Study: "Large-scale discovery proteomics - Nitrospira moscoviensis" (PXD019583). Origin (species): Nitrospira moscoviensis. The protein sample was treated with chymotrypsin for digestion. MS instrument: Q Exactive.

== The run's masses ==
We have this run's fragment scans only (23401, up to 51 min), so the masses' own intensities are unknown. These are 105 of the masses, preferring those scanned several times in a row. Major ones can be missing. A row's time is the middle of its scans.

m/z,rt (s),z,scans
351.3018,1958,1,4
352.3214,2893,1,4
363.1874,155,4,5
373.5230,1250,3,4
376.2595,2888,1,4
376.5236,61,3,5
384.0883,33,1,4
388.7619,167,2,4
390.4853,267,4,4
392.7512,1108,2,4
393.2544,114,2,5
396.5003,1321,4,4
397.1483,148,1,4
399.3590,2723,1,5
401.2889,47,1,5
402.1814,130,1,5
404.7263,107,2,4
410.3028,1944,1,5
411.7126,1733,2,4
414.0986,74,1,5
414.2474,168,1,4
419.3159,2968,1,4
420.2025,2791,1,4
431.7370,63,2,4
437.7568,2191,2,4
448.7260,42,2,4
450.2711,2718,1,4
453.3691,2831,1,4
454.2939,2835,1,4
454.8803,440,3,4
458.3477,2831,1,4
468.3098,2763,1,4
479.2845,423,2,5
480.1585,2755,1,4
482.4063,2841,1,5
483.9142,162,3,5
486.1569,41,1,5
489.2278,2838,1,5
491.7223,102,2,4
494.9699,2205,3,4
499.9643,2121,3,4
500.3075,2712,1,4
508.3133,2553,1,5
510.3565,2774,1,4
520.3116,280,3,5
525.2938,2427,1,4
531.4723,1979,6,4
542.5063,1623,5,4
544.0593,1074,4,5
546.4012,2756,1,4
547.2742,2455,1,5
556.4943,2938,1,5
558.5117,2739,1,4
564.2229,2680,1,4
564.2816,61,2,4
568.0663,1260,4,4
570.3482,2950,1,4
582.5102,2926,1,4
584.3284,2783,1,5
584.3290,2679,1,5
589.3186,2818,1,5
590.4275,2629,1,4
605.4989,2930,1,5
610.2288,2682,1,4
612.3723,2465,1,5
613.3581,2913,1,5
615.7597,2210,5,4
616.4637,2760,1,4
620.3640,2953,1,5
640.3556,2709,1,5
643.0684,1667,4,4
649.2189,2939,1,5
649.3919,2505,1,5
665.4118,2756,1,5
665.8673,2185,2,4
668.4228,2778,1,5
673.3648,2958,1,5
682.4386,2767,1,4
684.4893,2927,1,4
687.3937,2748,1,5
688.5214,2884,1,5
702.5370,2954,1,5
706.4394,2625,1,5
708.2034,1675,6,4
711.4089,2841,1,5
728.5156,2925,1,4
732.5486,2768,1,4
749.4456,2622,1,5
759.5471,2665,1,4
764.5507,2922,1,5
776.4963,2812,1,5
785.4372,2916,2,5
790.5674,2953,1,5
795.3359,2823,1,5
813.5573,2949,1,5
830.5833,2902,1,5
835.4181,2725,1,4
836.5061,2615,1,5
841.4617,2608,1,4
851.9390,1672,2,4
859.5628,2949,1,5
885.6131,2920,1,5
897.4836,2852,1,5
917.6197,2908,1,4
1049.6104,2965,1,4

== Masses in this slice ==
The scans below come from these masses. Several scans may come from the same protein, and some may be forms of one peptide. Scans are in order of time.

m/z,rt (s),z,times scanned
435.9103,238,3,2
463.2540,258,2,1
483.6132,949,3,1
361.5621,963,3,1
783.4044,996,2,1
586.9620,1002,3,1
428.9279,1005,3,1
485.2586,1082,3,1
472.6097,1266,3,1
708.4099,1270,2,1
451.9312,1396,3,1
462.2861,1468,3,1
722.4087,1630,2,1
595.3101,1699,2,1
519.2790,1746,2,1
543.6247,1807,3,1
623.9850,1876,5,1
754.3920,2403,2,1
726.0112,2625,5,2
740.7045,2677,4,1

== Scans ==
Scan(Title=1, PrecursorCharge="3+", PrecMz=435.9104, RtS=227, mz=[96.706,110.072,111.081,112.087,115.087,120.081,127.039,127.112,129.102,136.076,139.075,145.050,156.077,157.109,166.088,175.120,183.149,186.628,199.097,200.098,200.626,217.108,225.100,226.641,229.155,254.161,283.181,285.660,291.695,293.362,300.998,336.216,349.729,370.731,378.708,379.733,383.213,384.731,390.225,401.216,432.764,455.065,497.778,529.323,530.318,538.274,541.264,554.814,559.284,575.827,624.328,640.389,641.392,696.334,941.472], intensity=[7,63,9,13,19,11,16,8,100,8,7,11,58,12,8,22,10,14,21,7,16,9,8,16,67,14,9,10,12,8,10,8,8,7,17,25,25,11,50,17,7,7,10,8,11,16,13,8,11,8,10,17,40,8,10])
Ion assignments:
| m/z | ion |
|---|---|
| 156.077 | y1 |
| 538.274 | y4 |
| 157.109 | b2^2 |
| 200.626 | b3^2 |
| 384.731 | b7^2 |
| 497.778 | b9^2 |
| 575.827 | b10^2 |
| 383.213 | b3-17 |
| 110.072 | Imm-H |
| 112.087 | Imm-R-17 |
Plausible peptides: {"RRSPIGTPERH": "confident, 99%"}
From: 50S ribosomal protein L30 (rpmD, A0A0K2GAL7)

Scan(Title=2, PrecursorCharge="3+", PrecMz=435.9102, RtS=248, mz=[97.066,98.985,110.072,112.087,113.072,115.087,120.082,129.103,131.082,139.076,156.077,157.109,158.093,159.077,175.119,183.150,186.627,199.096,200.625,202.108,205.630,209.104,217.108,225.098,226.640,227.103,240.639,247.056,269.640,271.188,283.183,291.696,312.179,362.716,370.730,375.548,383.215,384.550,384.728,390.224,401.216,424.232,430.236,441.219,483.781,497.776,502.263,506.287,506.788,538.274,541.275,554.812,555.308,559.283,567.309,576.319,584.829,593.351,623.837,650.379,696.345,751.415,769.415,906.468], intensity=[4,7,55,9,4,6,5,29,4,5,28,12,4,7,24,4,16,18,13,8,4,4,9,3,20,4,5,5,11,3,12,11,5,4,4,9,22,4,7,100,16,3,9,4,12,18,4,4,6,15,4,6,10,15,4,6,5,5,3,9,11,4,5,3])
Same precursor as scan 1 and at about the same time. Shared peaks include that scan's b2^2, b3^2, b7^2, b9^2, y1 and y4.
Ion assignments:
| m/z | ion |
|---|---|
| 156.077 | y1 |
| 312.179 | y2 |
| 441.219 | y3 |
| 538.274 | y4 |
| 269.640 | y4^2 |
| 696.345 | y6 |
| 157.109 | b2^2 |
| 200.625 | b3^2 |
| 384.728 | b7^2 |
| 497.776 | b9^2 |
| 383.215 | b3-17 |
| 240.639 | b4-17^2 |
| 593.351 | b5-17 |
| 650.379 | b6-17 |
| 751.415 | b7-17 |
| 567.309 | b10-17^2 |
| 430.236 | precursor-17^3 |
| 110.072 | Imm-H |
| 112.087 | Imm-R-17 |
Plausible peptides: {"RRSPIGTPERH": "confident, 99%"}
From: 50S ribosomal protein L30 (rpmD, A0A0K2GAL7)

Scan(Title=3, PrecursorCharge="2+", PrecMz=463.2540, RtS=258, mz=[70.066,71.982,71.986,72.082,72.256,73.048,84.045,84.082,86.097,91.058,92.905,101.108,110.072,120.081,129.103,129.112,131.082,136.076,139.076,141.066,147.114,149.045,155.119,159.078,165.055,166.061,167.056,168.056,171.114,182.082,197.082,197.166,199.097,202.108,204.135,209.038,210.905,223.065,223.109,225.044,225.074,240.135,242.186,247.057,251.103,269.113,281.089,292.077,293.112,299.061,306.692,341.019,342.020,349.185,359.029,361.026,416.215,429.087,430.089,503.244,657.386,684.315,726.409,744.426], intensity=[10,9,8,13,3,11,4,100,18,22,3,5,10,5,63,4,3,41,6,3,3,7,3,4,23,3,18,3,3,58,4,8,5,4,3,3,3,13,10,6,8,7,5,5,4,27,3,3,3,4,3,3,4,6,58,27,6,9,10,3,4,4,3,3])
Ion assignments:
| m/z | ion |
|---|---|
| 182.082 | y1 |
| 269.113 | y2 |
| 684.315 | y6 |
| 242.186 | b2 |
| 657.386 | b6 |
| 744.426 | b7 |
| 251.103 | y2-18 |
| 726.409 | b7-18 |
| 101.108 | a1 |
| 416.215 | internal KESA |
| 84.045 | Imm-E-18 |
| 84.082 | Imm-K-17 |
| 86.097 | Imm-L/I |
| 136.076 | Imm-Y |
Plausible peptides: {"KIKESASY": "tentative, 50%"}
From: Protein HflK (hflK, A0A0K2GI56), if the peptide is right

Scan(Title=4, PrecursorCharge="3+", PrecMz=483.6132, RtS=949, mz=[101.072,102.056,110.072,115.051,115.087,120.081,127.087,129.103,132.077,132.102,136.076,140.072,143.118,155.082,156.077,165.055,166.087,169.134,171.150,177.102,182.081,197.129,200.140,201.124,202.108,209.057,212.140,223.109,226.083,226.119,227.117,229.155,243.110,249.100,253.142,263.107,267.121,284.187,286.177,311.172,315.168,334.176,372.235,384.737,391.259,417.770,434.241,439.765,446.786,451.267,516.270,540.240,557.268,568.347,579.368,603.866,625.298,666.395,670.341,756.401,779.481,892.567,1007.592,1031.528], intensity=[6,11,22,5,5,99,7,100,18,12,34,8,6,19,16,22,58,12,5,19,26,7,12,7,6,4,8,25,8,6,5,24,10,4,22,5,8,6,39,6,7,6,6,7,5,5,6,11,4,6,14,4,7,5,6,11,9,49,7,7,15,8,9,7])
Ion assignments:
| m/z | ion |
|---|---|
| 182.081 | y1 |
| 451.267 | y3 |
| 579.368 | y4 |
| 666.395 | y5 |
| 779.481 | y6 |
| 892.567 | y7 |
| 446.786 | y7^2 |
| 1007.592 | y8 |
| 568.347 | y9^2 |
| 603.866 | y10^2 |
| 243.110 | b2 |
| 557.268 | b5 |
| 434.241 | y3-17 |
| 226.083 | b2-17 |
| 540.240 | b5-17 |
| 315.168 | internal AKD |
| 372.235 | internal SKR |
| 101.072 | Imm-Q |
| 136.076 | Imm-Y |
Plausible peptides: {"NQAKDIISKRIY": "confident, 99%"}
From: Protein HflK (hflK, A0A0K2GI56)

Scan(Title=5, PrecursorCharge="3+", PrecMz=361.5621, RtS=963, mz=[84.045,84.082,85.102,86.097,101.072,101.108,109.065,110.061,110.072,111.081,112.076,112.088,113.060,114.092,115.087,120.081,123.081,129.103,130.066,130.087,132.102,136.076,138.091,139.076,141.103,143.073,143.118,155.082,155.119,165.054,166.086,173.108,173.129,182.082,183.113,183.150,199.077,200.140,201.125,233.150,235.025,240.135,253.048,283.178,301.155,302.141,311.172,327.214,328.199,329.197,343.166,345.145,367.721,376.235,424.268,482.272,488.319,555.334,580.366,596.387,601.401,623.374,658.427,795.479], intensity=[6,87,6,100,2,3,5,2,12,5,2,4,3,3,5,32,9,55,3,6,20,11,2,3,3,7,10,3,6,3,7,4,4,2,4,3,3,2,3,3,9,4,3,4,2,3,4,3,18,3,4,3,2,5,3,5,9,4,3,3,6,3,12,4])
Ion assignments:
| m/z | ion |
|---|---|
| 132.102 | y1 |
| 233.150 | y2 |
| 488.319 | y4 |
| 601.401 | y5 |
| 658.427 | y6 |
| 200.140 | b2 |
| 328.199 | b4 |
| 482.272 | b6 |
| 376.235 | b8^2 |
| 114.092 | y1-18 |
| 183.113 | b2-17 |
| 240.135 | b3-17 |
| 311.172 | b4-17 |
| 367.721 | b8-17^2 |
| 101.108 | a1 |
| 327.214 | internal GIR |
| 424.268 | internal PGIR |
| 84.082 | Imm-K-17 |
| 86.097 | Imm-L/I |
| 112.088 | Imm-R-17 |
Plausible peptides: {"KAGAPGIRVTL": "confident, 99%"}
From: 50S ribosomal protein L30 (rpmD, A0A0K2GAL7)

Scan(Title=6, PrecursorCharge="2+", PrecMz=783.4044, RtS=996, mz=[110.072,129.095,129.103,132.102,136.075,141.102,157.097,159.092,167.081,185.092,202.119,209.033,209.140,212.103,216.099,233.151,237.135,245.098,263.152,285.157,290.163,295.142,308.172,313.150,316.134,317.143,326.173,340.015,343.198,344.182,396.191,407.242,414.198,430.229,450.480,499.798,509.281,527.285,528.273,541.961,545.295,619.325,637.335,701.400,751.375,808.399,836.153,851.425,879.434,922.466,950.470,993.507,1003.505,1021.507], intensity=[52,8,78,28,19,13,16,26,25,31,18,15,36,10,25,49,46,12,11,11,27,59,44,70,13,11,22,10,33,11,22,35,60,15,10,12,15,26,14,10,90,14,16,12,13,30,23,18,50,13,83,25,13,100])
Ion assignments:
| m/z | ion |
|---|---|
| 132.102 | y1 |
| 233.151 | y2 |
| 545.295 | y5 |
| 237.135 | b2 |
| 308.172 | b3 |
| 407.242 | b4 |
| 637.335 | b6 |
| 751.375 | b8 |
| 808.399 | b9 |
| 879.434 | b10 |
| 950.470 | b11 |
| 1021.507 | b12 |
| 343.198 | y3-18 |
| 344.182 | y3-17 |
| 430.229 | y4-18 |
| 527.285 | y5-18 |
| 528.273 | y5-17 |
| 290.163 | b3-18 |
| 619.325 | b6-18 |
| 1003.505 | b12-18 |
| 209.140 | a2 |
| 157.097 | internal PS-28 |
| 167.081 | internal PS-18 |
| 185.092 | internal PS |
| 216.099 | internal SQ |
| 295.142 | internal PSQ-18 |
| 313.150 | internal PSQ |
| 414.198 | internal PSQT |
| 110.072 | Imm-H |
Plausible peptides: {"HVAVTEGGGAAAPSQTL": "confident, 99%"}
From: Peptidase C14 caspase domain-containing protein (NITMOv2_3684, A0A0K2GGK9)

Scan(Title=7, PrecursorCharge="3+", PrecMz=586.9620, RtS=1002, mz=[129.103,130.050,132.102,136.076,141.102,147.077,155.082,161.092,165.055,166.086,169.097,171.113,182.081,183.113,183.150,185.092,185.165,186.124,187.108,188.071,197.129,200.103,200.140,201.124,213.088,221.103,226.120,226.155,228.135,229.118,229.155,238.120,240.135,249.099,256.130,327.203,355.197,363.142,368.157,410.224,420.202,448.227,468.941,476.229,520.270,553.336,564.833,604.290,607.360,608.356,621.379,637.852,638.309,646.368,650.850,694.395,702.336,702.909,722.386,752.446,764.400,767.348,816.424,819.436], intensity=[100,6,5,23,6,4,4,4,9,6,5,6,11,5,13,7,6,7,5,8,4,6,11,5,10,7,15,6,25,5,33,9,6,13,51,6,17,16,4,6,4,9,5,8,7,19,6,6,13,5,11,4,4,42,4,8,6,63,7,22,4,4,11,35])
Ion assignments:
| m/z | ion |
|---|---|
| 166.086 | y1 |
| 607.360 | y5 |
| 722.386 | y6 |
| 819.436 | y7 |
| 410.224 | y7^2 |
| 702.336 | b6 |
| 420.202 | b7^2 |
| 520.270 | y9-18^2 |
Plausible peptides: {"KVEDTEHTPDSVRVF": "fairly confident, 90%"}
From: Molybdopterin molybdenumtransferase (moeA, A0A0K2GGH8)

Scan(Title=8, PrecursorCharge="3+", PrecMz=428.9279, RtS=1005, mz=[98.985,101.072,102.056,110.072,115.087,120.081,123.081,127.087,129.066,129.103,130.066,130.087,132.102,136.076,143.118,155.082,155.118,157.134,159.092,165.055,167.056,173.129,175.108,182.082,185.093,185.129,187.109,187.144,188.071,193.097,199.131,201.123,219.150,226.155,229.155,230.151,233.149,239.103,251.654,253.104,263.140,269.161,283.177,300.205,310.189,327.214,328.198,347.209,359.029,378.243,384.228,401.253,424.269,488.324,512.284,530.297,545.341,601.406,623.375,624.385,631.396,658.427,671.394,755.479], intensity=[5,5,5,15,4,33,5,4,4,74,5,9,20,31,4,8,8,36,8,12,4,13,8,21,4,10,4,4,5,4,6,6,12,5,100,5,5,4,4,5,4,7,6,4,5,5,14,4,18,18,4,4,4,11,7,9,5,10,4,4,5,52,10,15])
Against scan 5, the neutral mass is about 202.10 Da heavier. Recurring here: that scan's y1, y2, y4, y5 and y6. Moved by the same mass: scan 5's b4 to 530.297 (b6 here).
Ion assignments:
| m/z | ion |
|---|---|
| 132.102 | y1 |
| 233.149 | y2 |
| 488.324 | y4 |
| 601.406 | y5 |
| 658.427 | y6 |
| 755.479 | y7 |
| 378.243 | y7^2 |
| 530.297 | b6 |
| 185.093 | b2-18 |
| 384.228 | b4-18 |
| 512.284 | b6-18 |
| 175.108 | a2 |
| 327.214 | internal GIR |
| 328.198 | internal KAGA |
| 424.269 | internal PGIR |
| 624.385 | internal PGIRVT |
Plausible peptides: {"TTKAGAPGIRVTL": "confident, 99%"}
From: 50S ribosomal protein L30 (rpmD, A0A0K2GAL7)

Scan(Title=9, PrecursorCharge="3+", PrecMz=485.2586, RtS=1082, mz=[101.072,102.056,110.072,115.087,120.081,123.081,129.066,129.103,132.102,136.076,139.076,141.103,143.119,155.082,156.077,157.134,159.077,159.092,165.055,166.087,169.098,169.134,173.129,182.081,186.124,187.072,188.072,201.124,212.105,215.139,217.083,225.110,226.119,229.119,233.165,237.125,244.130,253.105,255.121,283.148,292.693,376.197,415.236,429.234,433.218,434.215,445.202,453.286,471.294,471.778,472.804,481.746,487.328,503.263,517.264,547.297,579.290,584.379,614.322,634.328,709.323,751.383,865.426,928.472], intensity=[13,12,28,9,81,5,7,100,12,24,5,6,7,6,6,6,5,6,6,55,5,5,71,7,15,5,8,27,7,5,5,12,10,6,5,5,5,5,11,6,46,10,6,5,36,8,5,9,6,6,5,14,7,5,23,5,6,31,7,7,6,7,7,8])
Ion assignments:
| m/z | ion |
|---|---|
| 166.087 | y1 |
| 237.125 | y2 |
| 614.322 | b6 |
| 751.383 | b7 |
| 376.197 | b7^2 |
| 865.426 | b8 |
| 433.218 | b8^2 |
| 481.746 | b9^2 |
| 517.264 | b10^2 |
| 102.056 | Imm-E |
| 110.072 | Imm-H |
| 120.081 | Imm-F |
Plausible peptides: {"SREVAAHNPALAAF": "confident, 98%"}
From: K(+)-insensitive pyrophosphate-energized proton pump (hppA, A0A0K2GGC2)

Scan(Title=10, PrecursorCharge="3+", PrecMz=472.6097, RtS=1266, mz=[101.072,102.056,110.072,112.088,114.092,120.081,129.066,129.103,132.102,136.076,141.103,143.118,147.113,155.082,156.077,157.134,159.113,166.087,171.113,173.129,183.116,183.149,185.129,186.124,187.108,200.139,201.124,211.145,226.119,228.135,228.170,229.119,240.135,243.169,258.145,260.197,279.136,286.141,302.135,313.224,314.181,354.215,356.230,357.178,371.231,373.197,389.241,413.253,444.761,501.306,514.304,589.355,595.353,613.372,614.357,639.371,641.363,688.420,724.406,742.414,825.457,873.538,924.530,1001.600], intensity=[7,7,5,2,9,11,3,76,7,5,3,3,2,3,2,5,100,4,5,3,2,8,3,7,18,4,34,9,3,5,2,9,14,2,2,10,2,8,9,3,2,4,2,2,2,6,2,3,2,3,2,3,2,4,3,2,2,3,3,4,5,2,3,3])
Ion assignments:
| m/z | ion |
|---|---|
| 132.102 | y1 |
| 260.197 | y2 |
| 389.241 | y3 |
| 589.355 | y5 |
| 688.420 | y6 |
| 873.538 | y8 |
| 1001.600 | y10 |
| 501.306 | y10^2 |
| 187.108 | b2 |
| 302.135 | b3 |
| 114.092 | y1-18 |
| 243.169 | y2-17 |
| 371.231 | y3-18 |
| 159.113 | a2 |
| 286.141 | internal DLG |
| 314.181 | internal GAGK |
| 356.230 | internal AGKV |
| 357.178 | internal DLGA |
| 102.056 | Imm-E |
Plausible peptides: {"SVDLGAGKVTVEKL": "confident, 99%"}
From: Large ribosomal subunit protein uL24 (rplX, A0A0K2G9M7)

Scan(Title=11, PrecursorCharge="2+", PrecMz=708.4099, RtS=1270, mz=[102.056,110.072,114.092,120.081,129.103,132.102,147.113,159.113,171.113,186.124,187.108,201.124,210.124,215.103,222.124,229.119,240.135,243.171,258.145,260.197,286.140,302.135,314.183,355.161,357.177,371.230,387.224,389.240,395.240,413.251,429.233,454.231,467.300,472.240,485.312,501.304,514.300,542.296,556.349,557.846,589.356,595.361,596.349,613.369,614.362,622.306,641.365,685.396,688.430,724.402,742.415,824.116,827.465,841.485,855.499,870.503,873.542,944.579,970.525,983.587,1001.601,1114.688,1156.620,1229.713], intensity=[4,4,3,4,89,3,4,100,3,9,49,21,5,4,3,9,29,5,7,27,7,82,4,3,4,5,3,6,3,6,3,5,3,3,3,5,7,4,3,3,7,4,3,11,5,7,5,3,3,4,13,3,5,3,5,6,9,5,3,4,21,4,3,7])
Same neutral mass as scan 10, in a different charge state and at about the same time. The peaks in common include scan 10's y1, y2, y3, y5, y6, y8, y10 and y10^2.
Ion assignments:
| m/z | ion |
|---|---|
| 132.102 | y1 |
| 260.197 | y2 |
| 389.240 | y3 |
| 589.356 | y5 |
| 688.430 | y6 |
| 873.542 | y8 |
| 944.579 | y9 |
| 1001.601 | y10 |
| 501.304 | y10^2 |
| 1114.688 | y11 |
| 557.846 | y11^2 |
| 1229.713 | y12 |
| 187.108 | b2 |
| 302.135 | b3 |
| 472.240 | b5 |
| 827.465 | b9 |
| 1156.620 | b12 |
| 114.092 | y1-18 |
| 243.171 | y2-17 |
| 371.230 | y3-18 |
| 983.587 | y10-18 |
| 454.231 | b5-18 |
| 159.113 | a2 |
| 171.113 | internal LG |
| 186.124 | internal GK |
| 201.124 | internal VT |
| 215.103 | internal VD |
| 229.119 | internal DL |
| 240.135 | internal EK-18 |
| 258.145 | internal EK |
| 286.140 | internal DLG |
| 314.183 | internal GAGK |
| 357.177 | internal DLGA |
| 429.233 | internal VTVE |
| 102.056 | Imm-E |
Plausible peptides: {"SVDLGAGKVTVEKL": "confident, 99%"}
From: Large ribosomal subunit protein uL24 (rplX, A0A0K2G9M7)

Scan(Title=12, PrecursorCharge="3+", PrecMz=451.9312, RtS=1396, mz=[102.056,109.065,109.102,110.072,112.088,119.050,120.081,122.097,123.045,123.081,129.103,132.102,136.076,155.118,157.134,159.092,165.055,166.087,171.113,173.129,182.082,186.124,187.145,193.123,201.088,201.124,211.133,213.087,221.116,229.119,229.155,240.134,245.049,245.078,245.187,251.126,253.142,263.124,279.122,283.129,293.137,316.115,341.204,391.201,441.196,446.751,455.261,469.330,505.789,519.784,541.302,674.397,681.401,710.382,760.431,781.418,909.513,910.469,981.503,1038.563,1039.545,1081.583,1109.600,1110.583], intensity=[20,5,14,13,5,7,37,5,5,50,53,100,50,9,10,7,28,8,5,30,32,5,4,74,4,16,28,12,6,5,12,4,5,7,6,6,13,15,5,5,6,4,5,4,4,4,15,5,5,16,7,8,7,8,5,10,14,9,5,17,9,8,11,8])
Ion assignments:
| m/z | ion |
|---|---|
| 132.102 | y1 |
| 245.187 | y2 |
| 469.330 | b4 |
| 681.401 | b6 |
| 341.204 | b6^2 |
| 909.513 | b8 |
| 455.261 | b8^2 |
| 1038.563 | b9 |
| 519.784 | b9^2 |
| 1109.600 | b10 |
| 446.751 | b8-17^2 |
| 316.115 | internal DEA |
| 441.196 | internal PDID |
| 102.056 | Imm-E |
| 112.088 | Imm-R-17 |
Plausible peptides: {"KALRPDIDEALL": "confident, 99%"}
From: Peptidase C14 caspase domain-containing protein (NITMOv2_3684, A0A0K2GGK9)

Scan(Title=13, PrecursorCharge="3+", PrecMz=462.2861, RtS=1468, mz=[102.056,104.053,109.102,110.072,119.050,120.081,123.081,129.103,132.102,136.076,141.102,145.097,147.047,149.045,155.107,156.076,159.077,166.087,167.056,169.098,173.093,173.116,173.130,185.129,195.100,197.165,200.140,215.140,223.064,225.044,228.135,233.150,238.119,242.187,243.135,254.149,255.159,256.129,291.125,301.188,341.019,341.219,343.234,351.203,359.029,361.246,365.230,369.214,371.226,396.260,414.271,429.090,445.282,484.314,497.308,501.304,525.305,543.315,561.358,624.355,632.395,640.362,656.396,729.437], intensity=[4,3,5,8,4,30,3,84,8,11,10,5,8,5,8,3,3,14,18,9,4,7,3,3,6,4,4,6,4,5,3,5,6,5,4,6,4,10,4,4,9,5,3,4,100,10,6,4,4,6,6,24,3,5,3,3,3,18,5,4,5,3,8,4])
Ion assignments:
| m/z | ion |
|---|---|
| 132.102 | y1 |
| 233.150 | y2 |
| 361.246 | y3 |
| 561.358 | y5 |
| 632.395 | y6 |
| 365.230 | y7^2 |
| 173.093 | b2 |
| 301.188 | b3 |
| 414.271 | b4 |
| 543.315 | b5 |
| 656.396 | b6 |
| 215.140 | y2-18 |
| 343.234 | y3-18 |
| 396.260 | b4-18 |
| 525.305 | b5-18 |
| 145.097 | a2 |
| 102.056 | Imm-E |
Plausible peptides: {"TAKLEIPASIKTL": "confident, 99%"}
From: Peptidase C14 caspase domain-containing protein (NITMOv2_3684, A0A0K2GGK9)

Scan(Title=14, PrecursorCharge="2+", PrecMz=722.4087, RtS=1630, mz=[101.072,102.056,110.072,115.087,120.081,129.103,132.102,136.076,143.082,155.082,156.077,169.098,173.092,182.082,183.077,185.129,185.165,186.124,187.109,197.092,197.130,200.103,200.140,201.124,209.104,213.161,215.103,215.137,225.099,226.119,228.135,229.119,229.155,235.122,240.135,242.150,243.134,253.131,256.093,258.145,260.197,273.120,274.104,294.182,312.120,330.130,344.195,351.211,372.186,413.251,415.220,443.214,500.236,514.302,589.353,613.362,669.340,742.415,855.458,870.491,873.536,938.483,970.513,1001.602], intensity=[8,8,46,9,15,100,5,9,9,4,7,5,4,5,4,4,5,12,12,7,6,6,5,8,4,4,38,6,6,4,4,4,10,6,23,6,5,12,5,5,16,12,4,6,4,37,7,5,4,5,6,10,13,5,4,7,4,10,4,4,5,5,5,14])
Relative to scan 10, this peptide measures about 28.00 Da heavier. Recurring here: scan 10's y1, y2, y5, y8 and y10. Shifted by that mass: scan 10's b2 to 215.103, b3 to 330.130.
Ion assignments:
| m/z | ion |
|---|---|
| 132.102 | y1 |
| 260.197 | y2 |
| 589.353 | y5 |
| 873.536 | y8 |
| 1001.602 | y10 |
| 215.103 | b2 |
| 330.130 | b3 |
| 443.214 | b4 |
| 500.236 | b5 |
| 855.458 | b9 |
| 197.092 | b2-18 |
| 312.120 | b3-18 |
| 187.109 | a2 |
| 415.220 | a4 |
| 242.150 | internal LGA |
| 102.056 | Imm-E |
Plausible peptides: {"[+27.9949]-SVDLGAGKVTVEKL": "fairly confident, 85%"}
From: Large ribosomal subunit protein uL24 (rplX, A0A0K2G9M7)

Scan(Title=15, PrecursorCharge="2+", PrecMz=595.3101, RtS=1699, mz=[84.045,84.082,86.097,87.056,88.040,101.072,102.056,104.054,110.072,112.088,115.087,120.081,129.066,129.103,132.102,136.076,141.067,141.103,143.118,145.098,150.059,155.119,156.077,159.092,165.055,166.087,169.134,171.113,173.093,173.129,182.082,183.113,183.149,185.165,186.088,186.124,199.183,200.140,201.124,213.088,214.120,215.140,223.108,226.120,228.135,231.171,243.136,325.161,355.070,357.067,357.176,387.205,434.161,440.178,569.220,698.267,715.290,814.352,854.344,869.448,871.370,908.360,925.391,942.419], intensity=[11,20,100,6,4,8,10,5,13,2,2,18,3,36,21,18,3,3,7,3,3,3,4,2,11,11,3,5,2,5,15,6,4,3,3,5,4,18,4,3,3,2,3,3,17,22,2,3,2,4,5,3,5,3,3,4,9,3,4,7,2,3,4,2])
Ion assignments: none
Plausible peptides: no reliable match

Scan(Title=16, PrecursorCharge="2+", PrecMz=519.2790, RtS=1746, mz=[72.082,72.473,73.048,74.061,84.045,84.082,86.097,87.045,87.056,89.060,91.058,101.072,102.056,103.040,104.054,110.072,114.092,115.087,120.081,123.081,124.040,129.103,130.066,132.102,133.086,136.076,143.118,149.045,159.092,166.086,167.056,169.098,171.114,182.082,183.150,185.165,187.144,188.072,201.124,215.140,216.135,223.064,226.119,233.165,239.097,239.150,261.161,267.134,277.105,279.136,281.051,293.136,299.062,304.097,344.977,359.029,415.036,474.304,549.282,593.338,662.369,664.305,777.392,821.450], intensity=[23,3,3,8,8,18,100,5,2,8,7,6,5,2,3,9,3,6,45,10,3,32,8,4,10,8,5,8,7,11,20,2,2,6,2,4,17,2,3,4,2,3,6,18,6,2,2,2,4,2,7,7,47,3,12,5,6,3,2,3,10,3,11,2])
Ion assignments: none
Plausible peptides: unidentified

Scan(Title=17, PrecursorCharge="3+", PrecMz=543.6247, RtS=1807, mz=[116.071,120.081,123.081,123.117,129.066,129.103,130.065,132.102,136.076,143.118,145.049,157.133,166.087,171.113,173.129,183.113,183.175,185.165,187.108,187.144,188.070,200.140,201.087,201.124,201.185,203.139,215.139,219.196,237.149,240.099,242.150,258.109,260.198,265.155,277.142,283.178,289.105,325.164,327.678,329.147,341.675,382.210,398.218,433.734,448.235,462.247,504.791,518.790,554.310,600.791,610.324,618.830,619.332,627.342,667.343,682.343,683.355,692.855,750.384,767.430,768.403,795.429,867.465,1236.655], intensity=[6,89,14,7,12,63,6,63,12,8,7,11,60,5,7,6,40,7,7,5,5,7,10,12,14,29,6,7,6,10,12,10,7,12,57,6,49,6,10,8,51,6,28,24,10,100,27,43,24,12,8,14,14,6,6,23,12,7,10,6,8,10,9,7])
Ion assignments:
| m/z | ion |
|---|---|
| 166.087 | y1 |
| 265.155 | y2 |
| 448.235 | b4 |
| 682.343 | b6 |
| 341.675 | b6^2 |
| 795.429 | b7 |
| 398.218 | b7^2 |
| 433.734 | b8^2 |
| 462.247 | b9^2 |
| 518.790 | b10^2 |
| 554.310 | b11^2 |
| 1236.655 | b12 |
| 618.830 | b12^2 |
| 767.430 | a7 |
| 129.066 | internal AG |
| 143.118 | internal GL-28 |
| 171.113 | internal GL |
| 201.087 | internal AE |
| 240.099 | internal EQ-18 |
| 242.150 | internal LAG |
| 258.109 | internal EQ |
| 329.147 | internal AEQ |
| 120.081 | Imm-F |
| 619.332 | b12^2+i |
Plausible peptides: {"RGFSPHLAGLAEQVF": "confident, 99%"}
From: Putative Oligoendopeptidase F (NITMOv2_3603, A0A0K2GGB6)

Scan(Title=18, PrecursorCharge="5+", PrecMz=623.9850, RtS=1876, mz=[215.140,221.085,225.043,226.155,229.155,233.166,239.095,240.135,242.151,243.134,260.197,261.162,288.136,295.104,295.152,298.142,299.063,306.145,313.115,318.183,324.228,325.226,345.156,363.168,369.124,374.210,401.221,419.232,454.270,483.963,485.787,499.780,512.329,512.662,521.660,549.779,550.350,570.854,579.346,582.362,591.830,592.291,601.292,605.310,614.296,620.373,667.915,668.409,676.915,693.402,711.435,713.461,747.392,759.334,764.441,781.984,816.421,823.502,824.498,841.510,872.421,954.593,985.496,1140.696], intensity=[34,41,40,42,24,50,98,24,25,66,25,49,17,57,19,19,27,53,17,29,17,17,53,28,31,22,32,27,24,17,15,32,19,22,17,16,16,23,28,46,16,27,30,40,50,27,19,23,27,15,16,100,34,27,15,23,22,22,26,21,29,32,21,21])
Ion assignments:
| m/z | ion |
|---|---|
| 260.197 | y2 |
| 713.461 | y6 |
| 841.510 | y7 |
| 954.593 | y8 |
| 1140.696 | y10 |
| 570.854 | y10^2 |
| 823.502 | y7-18 |
| 824.498 | y7-17 |
| 620.373 | precursor-17^5 |
Plausible peptides: {"GIPVRTVGPGPHLKIPLIESVLQPKVEKL at M+1": "tentative, 60%"}
From: Protein HflK (hflK, A0A0K2GI56), if the peptide is right

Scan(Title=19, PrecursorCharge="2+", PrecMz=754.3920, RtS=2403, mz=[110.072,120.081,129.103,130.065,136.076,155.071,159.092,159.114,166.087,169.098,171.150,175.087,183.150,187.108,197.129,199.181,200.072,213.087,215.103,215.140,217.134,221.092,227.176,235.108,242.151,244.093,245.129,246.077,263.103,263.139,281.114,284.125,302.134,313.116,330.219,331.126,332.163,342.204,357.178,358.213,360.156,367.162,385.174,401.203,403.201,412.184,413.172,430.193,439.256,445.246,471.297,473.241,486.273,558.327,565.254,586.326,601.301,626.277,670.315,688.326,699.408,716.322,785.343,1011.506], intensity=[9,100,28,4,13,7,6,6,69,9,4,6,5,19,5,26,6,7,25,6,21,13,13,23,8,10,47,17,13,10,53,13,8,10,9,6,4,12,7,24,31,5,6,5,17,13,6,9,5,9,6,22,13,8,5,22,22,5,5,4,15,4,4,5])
Ion assignments:
| m/z | ion |
|---|---|
| 166.087 | y1 |
| 281.114 | y2 |
| 227.176 | b2 |
| 342.204 | b3 |
| 439.256 | b4 |
| 586.326 | b5 |
| 699.408 | b6 |
| 263.103 | y2-18 |
| 199.181 | a2 |
| 558.327 | a5 |
| 284.125 | internal DSV-18 |
| 302.134 | internal DSV |
| 313.116 | internal QDS-18 |
| 331.126 | internal QDS |
| 357.178 | internal IQD |
| 358.213 | internal PFI |
| 360.156 | internal DPF |
| 401.203 | internal DSVV |
| 430.193 | internal QDSV |
| 473.241 | internal IDPF |
| 486.273 | internal PFIQ |
| 601.301 | internal PFIQD |
| 120.081 | Imm-F |
Plausible peptides: {"IIDPFIQDSVVDF": "confident, 98%"}
From: Peptidase C14 caspase domain-containing protein (NITMOv2_3684, A0A0K2GGK9)

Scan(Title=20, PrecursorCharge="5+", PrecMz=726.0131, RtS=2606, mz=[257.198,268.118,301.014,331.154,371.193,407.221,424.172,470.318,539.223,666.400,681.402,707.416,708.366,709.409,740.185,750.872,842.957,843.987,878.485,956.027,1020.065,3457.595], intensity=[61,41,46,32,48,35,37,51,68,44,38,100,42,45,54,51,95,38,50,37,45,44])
Ion assignments: none
Plausible peptides: unassigned

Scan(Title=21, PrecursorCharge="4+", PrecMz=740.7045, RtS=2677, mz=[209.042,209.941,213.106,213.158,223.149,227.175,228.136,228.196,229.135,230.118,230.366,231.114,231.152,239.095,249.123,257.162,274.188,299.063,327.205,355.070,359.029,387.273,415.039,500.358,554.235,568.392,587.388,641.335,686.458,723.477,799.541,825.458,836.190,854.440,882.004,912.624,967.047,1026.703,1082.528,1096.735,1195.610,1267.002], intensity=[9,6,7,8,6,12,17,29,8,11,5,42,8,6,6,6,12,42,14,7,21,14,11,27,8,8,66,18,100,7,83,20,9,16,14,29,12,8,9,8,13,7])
Ion assignments:
| m/z | ion |
|---|---|
| 274.188 | y2 |
| 387.273 | y3 |
| 500.358 | y4 |
| 587.388 | y5 |
| 686.458 | y6 |
| 799.541 | y7 |
| 912.624 | y8 |
| 1096.735 | y10 |
| 641.335 | b7 |
| 854.440 | b9 |
| 1082.528 | b11 |
| 1195.610 | b12 |
| 825.458 | b16^2 |
| 882.004 | b17^2 |
| 967.047 | b19^2 |
| 257.162 | y2-17 |
| 213.158 | internal VI |
| 227.175 | internal LL |
| 228.136 | internal IN |
| 327.205 | internal VIN |
Plausible peptides: {"KDTAGPAVNPMIKVINIVALLIVSLIVR at M+2": "confident, 99%"}
From: K(+)-insensitive pyrophosphate-energized proton pump (hppA, A0A0K2GGC2)

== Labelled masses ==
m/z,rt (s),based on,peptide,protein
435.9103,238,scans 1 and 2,RRSPIGTPERH,rpmD
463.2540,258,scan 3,KIKESASY (only a guess),"hflK, if the peptide is right"
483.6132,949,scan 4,NQAKDIISKRIY,hflK
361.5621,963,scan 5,KAGAPGIRVTL,rpmD
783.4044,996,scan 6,HVAVTEGGGAAAPSQTL,Peptidase C14 caspase domain-containing protein (A0A0K2GGK9)
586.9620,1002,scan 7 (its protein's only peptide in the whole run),KVEDTEHTPDSVRVF,moeA (rests on one peptide)
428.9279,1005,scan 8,TTKAGAPGIRVTL,rpmD
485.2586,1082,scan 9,SREVAAHNPALAAF,hppA
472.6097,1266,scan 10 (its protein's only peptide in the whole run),SVDLGAGKVTVEKL,rplX (rests on one peptide)
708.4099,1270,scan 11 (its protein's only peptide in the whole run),SVDLGAGKVTVEKL,rplX (rests on one peptide)
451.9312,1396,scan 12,KALRPDIDEALL,Peptidase C14 caspase domain-containing protein (A0A0K2GGK9)
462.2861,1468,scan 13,TAKLEIPASIKTL,Peptidase C14 caspase domain-containing protein (A0A0K2GGK9)
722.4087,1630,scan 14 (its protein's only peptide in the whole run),[+27.9949]-SVDLGAGKVTVEKL,rplX (rests on one peptide)
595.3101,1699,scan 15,unassigned,-
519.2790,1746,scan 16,unassigned,-
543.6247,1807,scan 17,RGFSPHLAGLAEQVF,Putative Oligoendopeptidase F (A0A0K2GGB6)
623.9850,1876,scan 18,GIPVRTVGPGPHLKIPLIESVLQPKVEKL at M+1 (uncertain),"hflK, if the peptide is right"
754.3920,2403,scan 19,IIDPFIQDSVVDF,Peptidase C14 caspase domain-containing protein (A0A0K2GGK9)
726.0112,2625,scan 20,unassigned,-
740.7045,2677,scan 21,KDTAGPAVNPMIKVINIVALLIVSLIVR at M+2,hppA

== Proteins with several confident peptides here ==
- Scans 1, 2, 5 and 8: 3 peptides of 50S ribosomal protein L30 (rpmD, A0A0K2GAL7). These scans cover residues 9-32 of its 72 residues.
- Scans 6, 12, 13 and 19: 4 peptides of Peptidase C14 caspase domain-containing protein (NITMOv2_3684, A0A0K2GGK9). These scans cover residues 49-61, 177-189, 333-349 and 428-439 of its 630 residues.
- Scans 9 and 21: 2 peptides of K(+)-insensitive pyrophosphate-energized proton pump (hppA, A0A0K2GGC2). These scans cover residues 491-504 and 658-685 of its 685 residues.